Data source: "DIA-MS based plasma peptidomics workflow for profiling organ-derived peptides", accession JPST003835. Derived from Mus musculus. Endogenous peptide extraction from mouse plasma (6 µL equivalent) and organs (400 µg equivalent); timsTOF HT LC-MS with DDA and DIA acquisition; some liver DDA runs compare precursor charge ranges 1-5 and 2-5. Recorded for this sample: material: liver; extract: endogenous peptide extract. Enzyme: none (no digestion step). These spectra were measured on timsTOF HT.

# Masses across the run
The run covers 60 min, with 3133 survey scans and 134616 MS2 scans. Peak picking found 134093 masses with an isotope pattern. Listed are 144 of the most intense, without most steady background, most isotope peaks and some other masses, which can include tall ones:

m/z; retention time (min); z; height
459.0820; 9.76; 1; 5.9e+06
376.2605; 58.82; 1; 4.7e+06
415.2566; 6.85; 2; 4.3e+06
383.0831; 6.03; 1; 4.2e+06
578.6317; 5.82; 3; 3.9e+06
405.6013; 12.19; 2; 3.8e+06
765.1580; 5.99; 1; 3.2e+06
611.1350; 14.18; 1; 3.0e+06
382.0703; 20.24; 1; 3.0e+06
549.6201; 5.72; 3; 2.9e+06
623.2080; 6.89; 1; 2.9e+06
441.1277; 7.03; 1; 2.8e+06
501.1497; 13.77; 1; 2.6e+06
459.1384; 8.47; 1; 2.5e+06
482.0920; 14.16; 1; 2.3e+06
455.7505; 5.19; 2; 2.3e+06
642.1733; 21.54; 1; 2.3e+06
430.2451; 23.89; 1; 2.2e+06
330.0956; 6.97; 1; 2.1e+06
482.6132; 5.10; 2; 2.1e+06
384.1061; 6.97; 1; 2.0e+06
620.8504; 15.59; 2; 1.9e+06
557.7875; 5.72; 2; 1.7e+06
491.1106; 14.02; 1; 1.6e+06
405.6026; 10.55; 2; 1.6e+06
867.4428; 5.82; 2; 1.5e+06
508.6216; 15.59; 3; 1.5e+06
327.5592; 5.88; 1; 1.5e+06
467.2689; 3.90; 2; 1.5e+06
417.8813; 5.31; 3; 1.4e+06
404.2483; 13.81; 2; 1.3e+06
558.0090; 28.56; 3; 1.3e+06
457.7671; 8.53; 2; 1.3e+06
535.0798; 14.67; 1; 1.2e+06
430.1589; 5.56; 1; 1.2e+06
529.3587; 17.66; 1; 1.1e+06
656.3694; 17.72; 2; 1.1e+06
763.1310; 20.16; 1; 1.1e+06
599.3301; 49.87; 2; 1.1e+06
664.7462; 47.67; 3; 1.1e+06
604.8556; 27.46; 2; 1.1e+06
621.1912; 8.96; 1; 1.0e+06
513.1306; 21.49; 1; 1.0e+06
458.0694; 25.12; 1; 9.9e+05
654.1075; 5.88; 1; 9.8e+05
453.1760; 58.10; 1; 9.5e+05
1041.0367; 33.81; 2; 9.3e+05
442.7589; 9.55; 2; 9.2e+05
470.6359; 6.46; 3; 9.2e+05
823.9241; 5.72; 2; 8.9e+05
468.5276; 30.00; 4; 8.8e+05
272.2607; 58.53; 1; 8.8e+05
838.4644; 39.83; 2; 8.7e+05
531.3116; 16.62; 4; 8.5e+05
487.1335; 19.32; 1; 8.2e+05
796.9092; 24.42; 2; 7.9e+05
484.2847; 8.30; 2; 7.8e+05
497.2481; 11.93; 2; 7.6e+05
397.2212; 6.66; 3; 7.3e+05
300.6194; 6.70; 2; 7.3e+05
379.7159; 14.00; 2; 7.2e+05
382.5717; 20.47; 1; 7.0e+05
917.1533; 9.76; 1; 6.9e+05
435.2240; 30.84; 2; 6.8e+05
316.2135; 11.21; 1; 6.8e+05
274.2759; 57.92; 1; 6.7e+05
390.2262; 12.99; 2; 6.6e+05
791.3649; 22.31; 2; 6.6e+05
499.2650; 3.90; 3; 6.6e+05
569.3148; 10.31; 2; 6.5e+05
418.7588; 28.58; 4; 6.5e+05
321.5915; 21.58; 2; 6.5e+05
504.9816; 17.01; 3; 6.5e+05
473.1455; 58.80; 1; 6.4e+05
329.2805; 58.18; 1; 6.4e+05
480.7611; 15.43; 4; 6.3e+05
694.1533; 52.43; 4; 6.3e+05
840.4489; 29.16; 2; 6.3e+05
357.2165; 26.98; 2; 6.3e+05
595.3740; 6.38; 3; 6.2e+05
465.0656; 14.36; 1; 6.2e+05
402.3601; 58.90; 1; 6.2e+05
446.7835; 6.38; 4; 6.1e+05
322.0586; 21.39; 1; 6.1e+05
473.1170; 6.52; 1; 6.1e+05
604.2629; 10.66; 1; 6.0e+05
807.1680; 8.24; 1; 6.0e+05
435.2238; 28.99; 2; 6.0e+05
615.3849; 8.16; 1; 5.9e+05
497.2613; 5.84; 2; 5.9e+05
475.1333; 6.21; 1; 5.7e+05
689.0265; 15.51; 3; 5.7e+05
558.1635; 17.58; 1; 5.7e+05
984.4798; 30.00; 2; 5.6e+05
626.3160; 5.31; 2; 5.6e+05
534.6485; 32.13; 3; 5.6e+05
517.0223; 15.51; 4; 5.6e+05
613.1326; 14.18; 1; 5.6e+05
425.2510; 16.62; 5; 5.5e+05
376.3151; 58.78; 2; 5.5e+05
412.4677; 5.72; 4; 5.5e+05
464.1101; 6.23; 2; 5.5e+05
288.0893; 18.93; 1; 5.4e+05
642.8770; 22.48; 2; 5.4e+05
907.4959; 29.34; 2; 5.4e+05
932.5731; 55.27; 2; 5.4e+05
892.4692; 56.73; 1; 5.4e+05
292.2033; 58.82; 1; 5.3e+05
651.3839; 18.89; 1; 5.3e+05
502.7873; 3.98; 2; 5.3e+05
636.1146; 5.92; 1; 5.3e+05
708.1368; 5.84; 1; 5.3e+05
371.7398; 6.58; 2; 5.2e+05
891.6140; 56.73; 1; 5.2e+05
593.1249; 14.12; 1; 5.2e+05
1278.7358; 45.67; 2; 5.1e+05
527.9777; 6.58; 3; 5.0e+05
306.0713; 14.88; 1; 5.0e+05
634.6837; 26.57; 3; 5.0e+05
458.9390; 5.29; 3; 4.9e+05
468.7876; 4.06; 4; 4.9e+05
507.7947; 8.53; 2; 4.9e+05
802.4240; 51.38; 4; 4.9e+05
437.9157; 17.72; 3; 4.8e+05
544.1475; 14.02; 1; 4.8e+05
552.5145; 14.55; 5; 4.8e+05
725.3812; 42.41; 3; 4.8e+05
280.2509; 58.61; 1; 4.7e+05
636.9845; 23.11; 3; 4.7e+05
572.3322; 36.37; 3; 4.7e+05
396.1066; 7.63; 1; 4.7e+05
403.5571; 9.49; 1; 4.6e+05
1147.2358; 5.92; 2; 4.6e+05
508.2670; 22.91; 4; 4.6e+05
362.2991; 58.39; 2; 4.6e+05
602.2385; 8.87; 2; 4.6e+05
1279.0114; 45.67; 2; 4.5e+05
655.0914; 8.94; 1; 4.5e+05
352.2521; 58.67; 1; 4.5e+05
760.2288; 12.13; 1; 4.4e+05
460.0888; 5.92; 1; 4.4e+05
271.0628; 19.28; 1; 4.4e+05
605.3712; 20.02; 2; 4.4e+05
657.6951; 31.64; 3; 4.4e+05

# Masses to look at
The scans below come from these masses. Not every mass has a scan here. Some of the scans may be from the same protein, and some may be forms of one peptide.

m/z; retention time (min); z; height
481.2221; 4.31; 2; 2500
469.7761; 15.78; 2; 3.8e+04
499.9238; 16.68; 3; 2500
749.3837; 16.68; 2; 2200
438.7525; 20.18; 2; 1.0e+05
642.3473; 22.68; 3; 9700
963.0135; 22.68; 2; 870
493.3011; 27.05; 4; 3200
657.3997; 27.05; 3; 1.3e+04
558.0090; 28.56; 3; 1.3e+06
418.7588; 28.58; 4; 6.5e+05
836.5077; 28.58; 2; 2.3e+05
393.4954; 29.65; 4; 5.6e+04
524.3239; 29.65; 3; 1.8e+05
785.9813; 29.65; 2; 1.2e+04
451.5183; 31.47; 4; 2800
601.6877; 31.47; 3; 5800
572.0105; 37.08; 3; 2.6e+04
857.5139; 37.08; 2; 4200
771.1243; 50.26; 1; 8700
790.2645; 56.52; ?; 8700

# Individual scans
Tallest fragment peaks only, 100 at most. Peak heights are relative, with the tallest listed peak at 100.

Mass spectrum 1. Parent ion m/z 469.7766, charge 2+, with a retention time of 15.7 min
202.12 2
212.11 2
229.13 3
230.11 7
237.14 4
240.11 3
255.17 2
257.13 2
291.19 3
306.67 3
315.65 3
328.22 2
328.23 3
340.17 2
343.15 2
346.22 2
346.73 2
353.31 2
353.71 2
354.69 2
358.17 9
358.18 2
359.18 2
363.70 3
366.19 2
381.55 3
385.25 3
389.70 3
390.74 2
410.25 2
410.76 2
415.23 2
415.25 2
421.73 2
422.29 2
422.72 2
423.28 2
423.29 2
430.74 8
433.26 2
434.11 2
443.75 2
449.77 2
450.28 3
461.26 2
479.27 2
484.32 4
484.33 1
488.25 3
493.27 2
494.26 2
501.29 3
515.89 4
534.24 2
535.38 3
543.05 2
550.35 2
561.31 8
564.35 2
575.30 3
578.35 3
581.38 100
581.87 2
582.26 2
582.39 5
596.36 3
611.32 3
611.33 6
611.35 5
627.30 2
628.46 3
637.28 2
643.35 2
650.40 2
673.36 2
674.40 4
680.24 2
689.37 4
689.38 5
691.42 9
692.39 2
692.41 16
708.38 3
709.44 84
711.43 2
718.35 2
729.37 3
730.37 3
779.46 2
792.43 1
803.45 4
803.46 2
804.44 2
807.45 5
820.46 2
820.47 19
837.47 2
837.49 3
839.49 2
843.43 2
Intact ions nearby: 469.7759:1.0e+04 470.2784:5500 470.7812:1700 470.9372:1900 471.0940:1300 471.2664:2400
Putative peptide: TQQPRPVL
How sure: very strong, 99%
Could also be: none
Fragment annotation:
202.12: a(2)
230.11: b(2)
291.19: y(5) 2+
328.22: y(3)
340.17: b(3)-H2O
354.69: b(6) 2+
358.17: b(3)
461.26: prec-NH3 2+
479.27: int(QPRP)
484.32: y(4)
564.35: y(5)-NH3
581.38: y(5)
611.33: b(5)
692.41: y(6)-NH3
708.38: b(6)
709.44: y(6)
807.45: b(7)
820.47: y(7)-NH3
837.49: y(7)

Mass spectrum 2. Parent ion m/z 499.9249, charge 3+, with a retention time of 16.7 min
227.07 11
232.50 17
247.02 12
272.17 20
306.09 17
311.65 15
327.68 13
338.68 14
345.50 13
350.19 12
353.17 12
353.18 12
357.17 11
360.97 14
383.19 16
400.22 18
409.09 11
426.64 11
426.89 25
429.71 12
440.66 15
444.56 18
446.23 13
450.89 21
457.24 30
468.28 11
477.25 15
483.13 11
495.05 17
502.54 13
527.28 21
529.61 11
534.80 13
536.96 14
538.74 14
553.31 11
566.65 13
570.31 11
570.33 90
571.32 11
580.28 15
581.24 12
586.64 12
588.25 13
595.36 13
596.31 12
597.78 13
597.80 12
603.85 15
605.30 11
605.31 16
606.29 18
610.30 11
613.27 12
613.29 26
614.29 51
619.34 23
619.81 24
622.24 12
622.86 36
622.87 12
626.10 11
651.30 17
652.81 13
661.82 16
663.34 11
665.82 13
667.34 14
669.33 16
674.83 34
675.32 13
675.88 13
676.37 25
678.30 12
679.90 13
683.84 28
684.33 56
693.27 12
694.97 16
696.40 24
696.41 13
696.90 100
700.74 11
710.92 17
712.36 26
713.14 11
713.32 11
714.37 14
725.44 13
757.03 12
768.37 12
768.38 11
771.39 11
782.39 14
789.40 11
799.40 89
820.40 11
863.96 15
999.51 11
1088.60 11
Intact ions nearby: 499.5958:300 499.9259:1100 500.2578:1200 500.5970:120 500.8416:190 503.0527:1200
Putative peptide: AKEAGIESVNHTEL
How sure: very strong, 99%
Could also be: none
Fragment annotation:
350.19: b(7) 2+
383.19: b(4)-NH3
400.22: b(4)
457.24: b(5)
553.31: b(6)-NH3
570.33: b(6)
610.30: b(12)-H2O 2+
613.29: y(5)
674.83: b(13)-H2O 2+
675.32: b(13)-NH3 2+
683.84: b(13) 2+
712.36: y(6)
768.38: b(8)-H2O
799.40: y(7)
999.51: b(10)

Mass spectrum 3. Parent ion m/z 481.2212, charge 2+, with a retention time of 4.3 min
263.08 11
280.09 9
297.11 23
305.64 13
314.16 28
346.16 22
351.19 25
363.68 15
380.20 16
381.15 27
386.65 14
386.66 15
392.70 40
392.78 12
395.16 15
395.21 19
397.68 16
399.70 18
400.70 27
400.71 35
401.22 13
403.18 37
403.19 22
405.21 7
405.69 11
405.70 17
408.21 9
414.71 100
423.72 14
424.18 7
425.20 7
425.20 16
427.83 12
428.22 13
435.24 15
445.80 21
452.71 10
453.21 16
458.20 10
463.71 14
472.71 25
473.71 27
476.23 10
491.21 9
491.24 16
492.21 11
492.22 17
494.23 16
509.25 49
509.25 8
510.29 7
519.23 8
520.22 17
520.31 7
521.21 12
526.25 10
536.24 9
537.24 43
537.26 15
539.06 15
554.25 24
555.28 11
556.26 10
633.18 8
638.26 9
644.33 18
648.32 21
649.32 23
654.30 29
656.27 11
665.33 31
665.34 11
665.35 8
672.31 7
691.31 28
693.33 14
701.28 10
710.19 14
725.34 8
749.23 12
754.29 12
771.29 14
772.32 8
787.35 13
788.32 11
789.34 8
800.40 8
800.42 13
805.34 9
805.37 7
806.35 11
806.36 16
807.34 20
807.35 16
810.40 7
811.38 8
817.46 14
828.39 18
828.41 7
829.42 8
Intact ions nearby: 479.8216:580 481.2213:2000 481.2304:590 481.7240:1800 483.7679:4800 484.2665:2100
Putative peptide: GVNHEKYD
How sure: very strong, 99%
Could also be: none
Fragment annotation:
297.11: y(2)
346.16: y(5) 2+
380.20: a(4)
395.21: int(HEK)
403.18: y(6) 2+
405.70: b(7)-H2O 2+
408.21: b(4)
414.71: b(7) 2+
425.20: y(3)
452.71: y(7) 2+
472.71: prec-NH3 2+
519.23: b(5)-H2O
520.22: b(5)-NH3
536.24: y(4)-H2O
537.24: b(5)
554.25: y(4)
648.32: b(6)-NH3
665.33: b(6)
691.31: y(5)
787.35: y(6)-H2O
788.32: y(6)-NH3
805.34: y(6)
810.40: b(7)-H2O
811.38: b(7)-NH3
828.41: b(7)

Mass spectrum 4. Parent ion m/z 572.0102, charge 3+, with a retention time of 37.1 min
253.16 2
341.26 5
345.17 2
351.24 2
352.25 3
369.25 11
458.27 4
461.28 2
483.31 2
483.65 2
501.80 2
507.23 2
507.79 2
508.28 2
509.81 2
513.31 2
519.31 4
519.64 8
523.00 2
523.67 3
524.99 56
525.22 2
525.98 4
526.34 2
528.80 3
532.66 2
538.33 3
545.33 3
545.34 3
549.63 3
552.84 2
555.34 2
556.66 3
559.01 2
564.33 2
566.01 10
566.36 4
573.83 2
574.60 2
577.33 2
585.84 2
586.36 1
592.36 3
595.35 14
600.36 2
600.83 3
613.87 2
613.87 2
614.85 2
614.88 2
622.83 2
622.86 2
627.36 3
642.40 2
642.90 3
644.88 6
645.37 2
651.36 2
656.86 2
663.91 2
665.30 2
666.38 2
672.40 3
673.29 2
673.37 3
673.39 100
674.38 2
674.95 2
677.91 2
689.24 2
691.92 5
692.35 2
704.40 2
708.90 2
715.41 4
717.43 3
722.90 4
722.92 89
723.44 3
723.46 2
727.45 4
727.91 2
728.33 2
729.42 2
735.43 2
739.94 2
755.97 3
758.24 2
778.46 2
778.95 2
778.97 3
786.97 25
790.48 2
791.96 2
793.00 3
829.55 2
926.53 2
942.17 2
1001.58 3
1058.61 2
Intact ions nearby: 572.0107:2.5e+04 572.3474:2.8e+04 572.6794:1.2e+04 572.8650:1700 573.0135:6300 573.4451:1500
Putative peptide: [Acetyl]-VKVGVNGFGRIGRLVT
How sure: very strong, 99%
Could also be: none
Fragment annotation:
253.16: b(2)-NH3
341.26: a(3)
351.24: b(3)-H2O
369.25: b(3)
509.81: y(9) 2+
528.80: b(10) 2+
545.34: y(5)
566.01: prec-H2O 3+
595.35: y(11) 2+
644.88: y(12) 2+
673.39: y(13) 2+
722.92: y(14) 2+
739.94: b(14)-NH3 2+
778.46: y(15)-NH3 2+
786.97: y(15) 2+
1001.58: y(9)-NH3
1058.61: y(10)-NH3

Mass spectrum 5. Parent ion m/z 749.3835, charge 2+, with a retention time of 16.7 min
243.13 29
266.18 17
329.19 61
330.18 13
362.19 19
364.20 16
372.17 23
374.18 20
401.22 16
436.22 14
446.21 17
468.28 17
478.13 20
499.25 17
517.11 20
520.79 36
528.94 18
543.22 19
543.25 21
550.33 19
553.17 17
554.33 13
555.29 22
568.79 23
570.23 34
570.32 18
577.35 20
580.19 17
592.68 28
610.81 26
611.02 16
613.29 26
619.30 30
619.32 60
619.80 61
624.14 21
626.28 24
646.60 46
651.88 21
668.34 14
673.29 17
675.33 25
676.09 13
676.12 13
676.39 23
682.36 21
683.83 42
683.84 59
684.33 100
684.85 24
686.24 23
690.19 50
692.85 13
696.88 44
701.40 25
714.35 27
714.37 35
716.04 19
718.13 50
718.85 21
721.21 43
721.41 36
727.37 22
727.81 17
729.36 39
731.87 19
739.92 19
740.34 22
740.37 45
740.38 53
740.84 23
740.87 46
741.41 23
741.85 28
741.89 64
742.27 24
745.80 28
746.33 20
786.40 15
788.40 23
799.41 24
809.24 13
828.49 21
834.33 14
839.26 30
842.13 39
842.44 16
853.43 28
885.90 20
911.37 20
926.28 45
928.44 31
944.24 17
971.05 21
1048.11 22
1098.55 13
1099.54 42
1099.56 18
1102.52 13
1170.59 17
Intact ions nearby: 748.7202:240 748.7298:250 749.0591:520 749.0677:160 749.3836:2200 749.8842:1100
Same neutral mass as scan 2, at another charge and at about the same time. Shared peaks include that scan's b(6), b(13) 2+, y(5) and y(7).
Putative peptide: AKEAGIESVNHTEL
How sure: very strong, 99%
Could also be: none
Fragment annotation:
243.13: y(2)-H2O
329.19: b(3)
362.19: y(3)
499.25: y(4)
568.79: b(11) 2+
570.32: b(6)
610.81: b(12)-NH3 2+
613.29: y(5)
619.30: b(12) 2+
683.84: b(13) 2+
740.37: prec-H2O 2+
740.87: prec-NH3 2+
786.40: b(8)
799.41: y(7)
928.44: y(8)
1098.55: y(10)

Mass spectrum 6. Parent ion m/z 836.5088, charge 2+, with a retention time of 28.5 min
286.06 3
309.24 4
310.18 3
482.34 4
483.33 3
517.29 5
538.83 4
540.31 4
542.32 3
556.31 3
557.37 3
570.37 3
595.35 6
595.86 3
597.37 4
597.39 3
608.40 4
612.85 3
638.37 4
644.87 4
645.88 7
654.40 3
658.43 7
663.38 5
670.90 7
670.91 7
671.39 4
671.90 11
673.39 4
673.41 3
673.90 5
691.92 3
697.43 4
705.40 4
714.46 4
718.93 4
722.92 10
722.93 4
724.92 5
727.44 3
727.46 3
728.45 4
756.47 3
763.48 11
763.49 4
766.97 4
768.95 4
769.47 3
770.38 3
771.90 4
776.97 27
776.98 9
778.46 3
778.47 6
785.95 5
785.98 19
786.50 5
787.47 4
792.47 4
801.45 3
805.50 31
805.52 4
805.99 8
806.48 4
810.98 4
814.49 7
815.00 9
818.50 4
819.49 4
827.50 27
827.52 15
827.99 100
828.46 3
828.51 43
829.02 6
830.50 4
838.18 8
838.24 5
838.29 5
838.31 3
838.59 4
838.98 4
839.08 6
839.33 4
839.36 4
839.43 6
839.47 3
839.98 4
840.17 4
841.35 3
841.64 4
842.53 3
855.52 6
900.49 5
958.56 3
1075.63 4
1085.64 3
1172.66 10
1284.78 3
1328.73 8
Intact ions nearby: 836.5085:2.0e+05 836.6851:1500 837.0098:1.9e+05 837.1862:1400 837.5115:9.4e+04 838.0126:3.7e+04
Relative to scan 4, the neutral mass is about 42.01 Da lighter. The peaks in common include scan 4's y(11) 2+, y(12) 2+, y(13) 2+ and y(14) 2+.
Putative peptide: VKVGVNGFGRIGRLVT
How sure: very strong, 99%
Could also be: none
Fragment annotation:
483.33: b(5)
595.35: y(11) 2+
597.37: b(6)
644.87: y(12) 2+
654.40: b(7)
658.43: y(6)
670.90: b(13) 2+
673.39: y(13) 2+
673.90: y(13) 2+ isotope
718.93: b(14)-NH3 2+
722.92: y(14) 2+
727.44: b(14) 2+
776.97: b(15) 2+
778.46: y(15)-NH3 2+
801.45: b(8)
827.50: prec-H2O 2+
827.99: prec-NH3 2+
1075.63: y(10)
1172.66: y(11)-NH3
1328.73: y(13)-NH3

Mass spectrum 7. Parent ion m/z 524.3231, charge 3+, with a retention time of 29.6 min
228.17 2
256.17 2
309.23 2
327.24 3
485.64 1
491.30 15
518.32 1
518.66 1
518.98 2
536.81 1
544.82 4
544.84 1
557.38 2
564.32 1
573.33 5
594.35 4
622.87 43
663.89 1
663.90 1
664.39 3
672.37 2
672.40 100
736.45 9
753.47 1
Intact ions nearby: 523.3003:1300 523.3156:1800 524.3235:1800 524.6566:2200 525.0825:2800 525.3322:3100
Relative to scan 6, the neutral mass is about 101.06 Da lighter. Moved by the same mass, divided by the ion's charge: that scan's y(6) to 557.38 (y(5) here), y(11) 2+ to 544.82 (y(10) 2+ here), y(12) 2+ to 594.35 (y(11) 2+ here), y(13) 2+ to 622.87 (y(12) 2+ here), y(14) 2+ to 672.40 (y(13) 2+ here).
Putative peptide: VKVGVNGFGRIGRLV
How sure: strong, 90%
Could also be: none
Fragment annotation:
228.17: b(2)
256.17: int(VGV)
309.23: b(3)-H2O
327.24: b(3)
491.30: y(14) 3+
518.32: prec-H2O 3+
518.66: prec-H2O 3+ isotope
544.82: y(10) 2+
557.38: y(5)
594.35: y(11) 2+
622.87: y(12) 2+
663.89: y(13)-NH3 2+
672.40: y(13) 2+
736.45: y(14) 2+
753.47: y(7)-NH3

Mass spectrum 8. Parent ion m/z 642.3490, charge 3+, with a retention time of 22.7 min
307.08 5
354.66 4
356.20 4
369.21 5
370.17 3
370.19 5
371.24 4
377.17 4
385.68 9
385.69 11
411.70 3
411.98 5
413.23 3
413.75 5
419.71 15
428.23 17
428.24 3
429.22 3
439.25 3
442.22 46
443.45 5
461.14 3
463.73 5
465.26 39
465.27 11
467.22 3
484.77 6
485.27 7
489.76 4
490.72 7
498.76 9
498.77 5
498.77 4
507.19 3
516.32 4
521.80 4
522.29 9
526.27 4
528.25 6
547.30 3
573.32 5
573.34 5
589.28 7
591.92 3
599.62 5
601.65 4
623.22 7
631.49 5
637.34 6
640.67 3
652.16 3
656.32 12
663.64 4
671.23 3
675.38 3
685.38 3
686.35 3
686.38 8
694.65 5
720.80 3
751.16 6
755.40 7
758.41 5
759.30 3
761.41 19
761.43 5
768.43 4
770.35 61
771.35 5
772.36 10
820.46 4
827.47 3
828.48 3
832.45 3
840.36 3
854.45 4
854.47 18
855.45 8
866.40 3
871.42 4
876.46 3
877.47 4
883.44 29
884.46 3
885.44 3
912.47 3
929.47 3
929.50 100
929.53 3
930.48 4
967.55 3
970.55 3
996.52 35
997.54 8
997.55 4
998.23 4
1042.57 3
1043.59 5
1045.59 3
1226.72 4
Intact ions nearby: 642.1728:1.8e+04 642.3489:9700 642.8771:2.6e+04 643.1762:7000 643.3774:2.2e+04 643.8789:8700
Putative peptide: DGRGAAQNIIPASTGAAKAVG
How sure: strong, 90%
Could also be: none
Fragment annotation:
377.17: b(8)-NH3 2+
385.68: b(8) 2+
442.22: b(9) 2+
465.26: y(11) 2+
489.76: b(10)-H2O 2+
498.77: b(10) 2+
516.32: y(6)
521.80: y(12) 2+
528.25: b(6)
547.30: b(11) 2+
573.34: y(7)
656.32: b(7)
761.41: y(9)
761.43: y(17)-H2O 2+
770.35: b(8)
832.45: y(10)
855.45: a(9)
866.40: b(9)-NH3
883.44: b(9)
912.47: y(11)-NH3
929.50: y(11)
996.52: b(10)
1042.57: y(12)

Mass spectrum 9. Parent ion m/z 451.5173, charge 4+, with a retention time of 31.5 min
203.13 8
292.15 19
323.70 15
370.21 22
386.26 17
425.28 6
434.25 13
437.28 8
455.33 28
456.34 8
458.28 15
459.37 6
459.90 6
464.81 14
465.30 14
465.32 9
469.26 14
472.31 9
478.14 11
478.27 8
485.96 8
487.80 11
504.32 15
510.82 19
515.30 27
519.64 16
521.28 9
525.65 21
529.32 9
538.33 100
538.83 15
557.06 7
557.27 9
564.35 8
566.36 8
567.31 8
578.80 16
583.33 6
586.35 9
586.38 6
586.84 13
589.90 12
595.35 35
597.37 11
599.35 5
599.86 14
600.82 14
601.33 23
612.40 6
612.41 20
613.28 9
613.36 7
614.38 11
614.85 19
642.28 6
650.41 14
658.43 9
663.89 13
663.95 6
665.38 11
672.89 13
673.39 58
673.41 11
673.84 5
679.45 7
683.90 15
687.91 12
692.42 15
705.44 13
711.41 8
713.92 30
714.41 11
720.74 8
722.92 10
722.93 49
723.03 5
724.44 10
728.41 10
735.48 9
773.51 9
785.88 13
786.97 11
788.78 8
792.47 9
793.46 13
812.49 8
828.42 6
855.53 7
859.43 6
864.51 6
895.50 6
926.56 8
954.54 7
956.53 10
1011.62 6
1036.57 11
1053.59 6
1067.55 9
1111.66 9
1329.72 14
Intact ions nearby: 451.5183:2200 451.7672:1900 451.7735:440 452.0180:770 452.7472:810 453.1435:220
Relative to scan 6, the neutral mass is about 131.04 Da heavier. Shared peaks include scan 6's y(6), y(11) 2+, y(13) 2+ and y(14) 2+. Shifted by that mass: that scan's b(6) to 728.41 (b(7) here).
Putative peptide: MVKVGVNGFGRIGRLVT
How sure: strong, 90%
Could also be: none
Fragment annotation:
370.21: int(VGVN)
458.28: b(4)
515.30: b(5)
529.32: y(10)-H2O 2+
538.33: y(10) 2+
586.35: y(11)-H2O 2+
586.84: y(11)-NH3 2+
595.35: y(11) 2+
658.43: y(6)
673.39: y(13) 2+
713.92: y(14)-H2O 2+
714.41: y(14)-NH3 2+
722.93: y(14) 2+
728.41: b(7)
786.97: y(15) 2+

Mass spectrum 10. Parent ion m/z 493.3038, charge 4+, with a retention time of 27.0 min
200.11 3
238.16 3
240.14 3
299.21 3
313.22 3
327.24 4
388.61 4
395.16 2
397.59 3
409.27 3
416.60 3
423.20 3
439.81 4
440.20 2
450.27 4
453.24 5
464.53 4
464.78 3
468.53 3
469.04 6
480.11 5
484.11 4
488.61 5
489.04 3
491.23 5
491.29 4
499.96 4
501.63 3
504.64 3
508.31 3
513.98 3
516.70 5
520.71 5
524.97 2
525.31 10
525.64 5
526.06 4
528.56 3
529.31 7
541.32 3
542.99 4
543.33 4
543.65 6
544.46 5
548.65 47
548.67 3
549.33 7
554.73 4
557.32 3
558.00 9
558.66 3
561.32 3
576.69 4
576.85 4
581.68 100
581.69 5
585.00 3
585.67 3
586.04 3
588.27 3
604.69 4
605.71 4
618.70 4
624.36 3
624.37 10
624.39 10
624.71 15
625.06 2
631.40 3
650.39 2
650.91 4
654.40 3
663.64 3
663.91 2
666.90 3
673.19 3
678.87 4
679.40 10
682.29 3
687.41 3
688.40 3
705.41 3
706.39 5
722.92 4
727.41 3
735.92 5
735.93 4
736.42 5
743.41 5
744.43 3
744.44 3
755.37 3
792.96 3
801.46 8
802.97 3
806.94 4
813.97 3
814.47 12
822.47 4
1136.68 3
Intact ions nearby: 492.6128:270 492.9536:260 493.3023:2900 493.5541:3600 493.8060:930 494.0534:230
Against scan 6, this peptide measures about 298.18 Da heavier. The peaks in common include scan 6's b(7) and b(8). Shifted by that mass, divided by the ion's charge: that scan's y(11) 2+ to 744.43 (y(14) 2+ here), y(13) 2+ to 822.47 (y(16) 2+ here).
Putative peptide: VKVGVNGFGRIGRLVTRAA
How sure: strong, 90%
Could also be: none
Fragment annotation:
327.24: b(3)
468.53: y(18) 4+
489.04: prec-NH3 4+
548.65: y(16) 3+
576.85: y(11)-NH3 2+
581.68: y(17) 3+
624.37: y(18) 3+
624.71: y(18) 3+ isotope
650.39: y(12)-NH3 2+
654.40: b(7)
687.41: y(13) 2+
735.92: y(14)-NH3 2+
736.42: y(14)-NH3 2+ isotope
744.43: y(14) 2+
801.46: b(8)
813.97: y(16)-NH3 2+
822.47: y(16) 2+

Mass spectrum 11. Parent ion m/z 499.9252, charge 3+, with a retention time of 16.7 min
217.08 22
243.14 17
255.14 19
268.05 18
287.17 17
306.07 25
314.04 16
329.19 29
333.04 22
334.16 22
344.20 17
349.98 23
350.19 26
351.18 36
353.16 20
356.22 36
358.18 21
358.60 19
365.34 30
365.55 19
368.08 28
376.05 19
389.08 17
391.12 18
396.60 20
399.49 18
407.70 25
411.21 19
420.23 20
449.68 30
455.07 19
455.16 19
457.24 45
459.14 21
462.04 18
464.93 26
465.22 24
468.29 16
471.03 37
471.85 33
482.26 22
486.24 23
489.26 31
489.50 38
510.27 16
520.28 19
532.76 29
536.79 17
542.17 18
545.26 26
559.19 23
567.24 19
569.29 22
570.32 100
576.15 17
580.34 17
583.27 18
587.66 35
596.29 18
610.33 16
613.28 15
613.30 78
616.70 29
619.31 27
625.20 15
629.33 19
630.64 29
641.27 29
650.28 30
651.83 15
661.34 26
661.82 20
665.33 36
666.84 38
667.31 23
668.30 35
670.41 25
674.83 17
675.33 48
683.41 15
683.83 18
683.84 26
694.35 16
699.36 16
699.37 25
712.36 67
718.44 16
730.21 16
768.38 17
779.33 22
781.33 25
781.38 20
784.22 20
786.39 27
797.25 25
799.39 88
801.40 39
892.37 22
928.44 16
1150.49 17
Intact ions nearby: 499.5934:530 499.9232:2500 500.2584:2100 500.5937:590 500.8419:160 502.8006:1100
The same precursor as scan 2 and at about the same time. Recurring here: scan 2's b(5), b(6), b(7) 2+, b(13) 2+, y(5), y(6) and y(7).
Putative peptide: AKEAGIESVNHTEL
How sure: very strong, 99%
Could also be: none
Fragment annotation:
243.14: y(2)-H2O
329.19: b(3)
350.19: b(7) 2+
351.18: int(VNH)
457.24: b(5)
570.32: b(6)
613.30: y(5)
619.31: b(12) 2+
674.83: b(13)-H2O 2+
675.33: b(13)-NH3 2+
683.84: b(13) 2+
694.35: y(6)-H2O
699.37: b(7)
712.36: y(6)
768.38: b(8)-H2O
781.38: y(7)-H2O
786.39: b(8)
799.39: y(7)
928.44: y(8)

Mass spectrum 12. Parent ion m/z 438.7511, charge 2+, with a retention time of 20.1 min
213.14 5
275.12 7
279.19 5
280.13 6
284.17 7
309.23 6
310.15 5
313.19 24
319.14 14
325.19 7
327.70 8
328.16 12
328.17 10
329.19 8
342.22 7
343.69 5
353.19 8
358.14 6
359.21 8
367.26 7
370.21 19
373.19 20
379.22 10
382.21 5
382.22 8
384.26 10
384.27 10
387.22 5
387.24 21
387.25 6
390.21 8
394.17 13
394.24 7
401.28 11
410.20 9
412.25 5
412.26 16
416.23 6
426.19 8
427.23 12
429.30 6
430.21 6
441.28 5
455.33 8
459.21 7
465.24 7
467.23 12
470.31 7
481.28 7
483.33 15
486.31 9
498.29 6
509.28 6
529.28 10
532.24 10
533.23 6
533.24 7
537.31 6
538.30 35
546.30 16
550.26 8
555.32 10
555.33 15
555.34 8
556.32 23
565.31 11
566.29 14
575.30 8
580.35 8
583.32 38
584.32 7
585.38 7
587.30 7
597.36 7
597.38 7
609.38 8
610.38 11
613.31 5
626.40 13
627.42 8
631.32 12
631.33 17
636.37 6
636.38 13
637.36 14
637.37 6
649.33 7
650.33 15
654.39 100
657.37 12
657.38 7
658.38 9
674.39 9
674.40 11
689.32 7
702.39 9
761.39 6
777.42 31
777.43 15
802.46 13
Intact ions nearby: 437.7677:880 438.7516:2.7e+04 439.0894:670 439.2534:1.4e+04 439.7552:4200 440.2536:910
Against scan 6, the neutral mass is about 795.52 Da lighter. The peaks in common include scan 6's b(5), b(6) and b(7).
Putative peptide: VKVGVNGFG
How sure: very strong, 99%
Could also be: none
Fragment annotation:
280.13: y(3)
309.23: b(3)-H2O
327.70: b(7) 2+
370.21: int(VGVN)
384.26: b(4)
394.17: y(4)
483.33: b(5)
533.24: y(6)-NH3
550.26: y(6)
580.35: b(6)-NH3
597.38: b(6)
626.40: a(7)
636.38: b(7)-H2O
637.37: b(7)-NH3
649.33: y(7)
654.39: b(7)
777.43: y(8)

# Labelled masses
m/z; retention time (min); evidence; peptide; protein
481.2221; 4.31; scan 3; GVNHEKYD; Gapdh
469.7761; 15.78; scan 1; TQQPRPVL; Nop10
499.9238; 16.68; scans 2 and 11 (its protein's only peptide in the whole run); AKEAGIESVNHTEL; Abcc2 (rests on one peptide)
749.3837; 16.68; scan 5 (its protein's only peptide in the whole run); AKEAGIESVNHTEL; Abcc2 (rests on one peptide)
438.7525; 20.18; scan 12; VKVGVNGFG; Gapdh
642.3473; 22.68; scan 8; DGRGAAQNIIPASTGAAKAVG; Gapdh
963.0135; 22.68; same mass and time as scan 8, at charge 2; DGRGAAQNIIPASTGAAKAVG; Gapdh
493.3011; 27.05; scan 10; VKVGVNGFGRIGRLVTRAA; Gapdh
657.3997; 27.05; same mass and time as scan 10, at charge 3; VKVGVNGFGRIGRLVTRAA; Gapdh
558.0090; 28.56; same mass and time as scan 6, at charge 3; VKVGVNGFGRIGRLVT; Gapdh
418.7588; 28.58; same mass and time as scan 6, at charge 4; VKVGVNGFGRIGRLVT; Gapdh
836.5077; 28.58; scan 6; VKVGVNGFGRIGRLVT; Gapdh
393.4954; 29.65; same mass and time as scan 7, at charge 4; VKVGVNGFGRIGRLV; Gapdh
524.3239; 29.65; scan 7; VKVGVNGFGRIGRLV; Gapdh
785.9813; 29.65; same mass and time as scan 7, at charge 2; VKVGVNGFGRIGRLV; Gapdh
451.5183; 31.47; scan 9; MVKVGVNGFGRIGRLVT; Gapdh
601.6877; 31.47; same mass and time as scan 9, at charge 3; MVKVGVNGFGRIGRLVT; Gapdh
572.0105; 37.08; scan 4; [Acetyl]-VKVGVNGFGRIGRLVT; Gapdh
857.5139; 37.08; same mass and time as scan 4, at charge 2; [Acetyl]-VKVGVNGFGRIGRLVT; Gapdh
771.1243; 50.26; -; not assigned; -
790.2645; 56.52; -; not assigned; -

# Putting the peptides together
- Scans 3, 4, 6, 7, 8, 9, 10 and 12: 7 peptides of Glyceraldehyde-3-phosphate dehydrogenase (Gapdh, P16858). These scans cover residues 1-20, 132-139 and 196-216 of its 333 residues.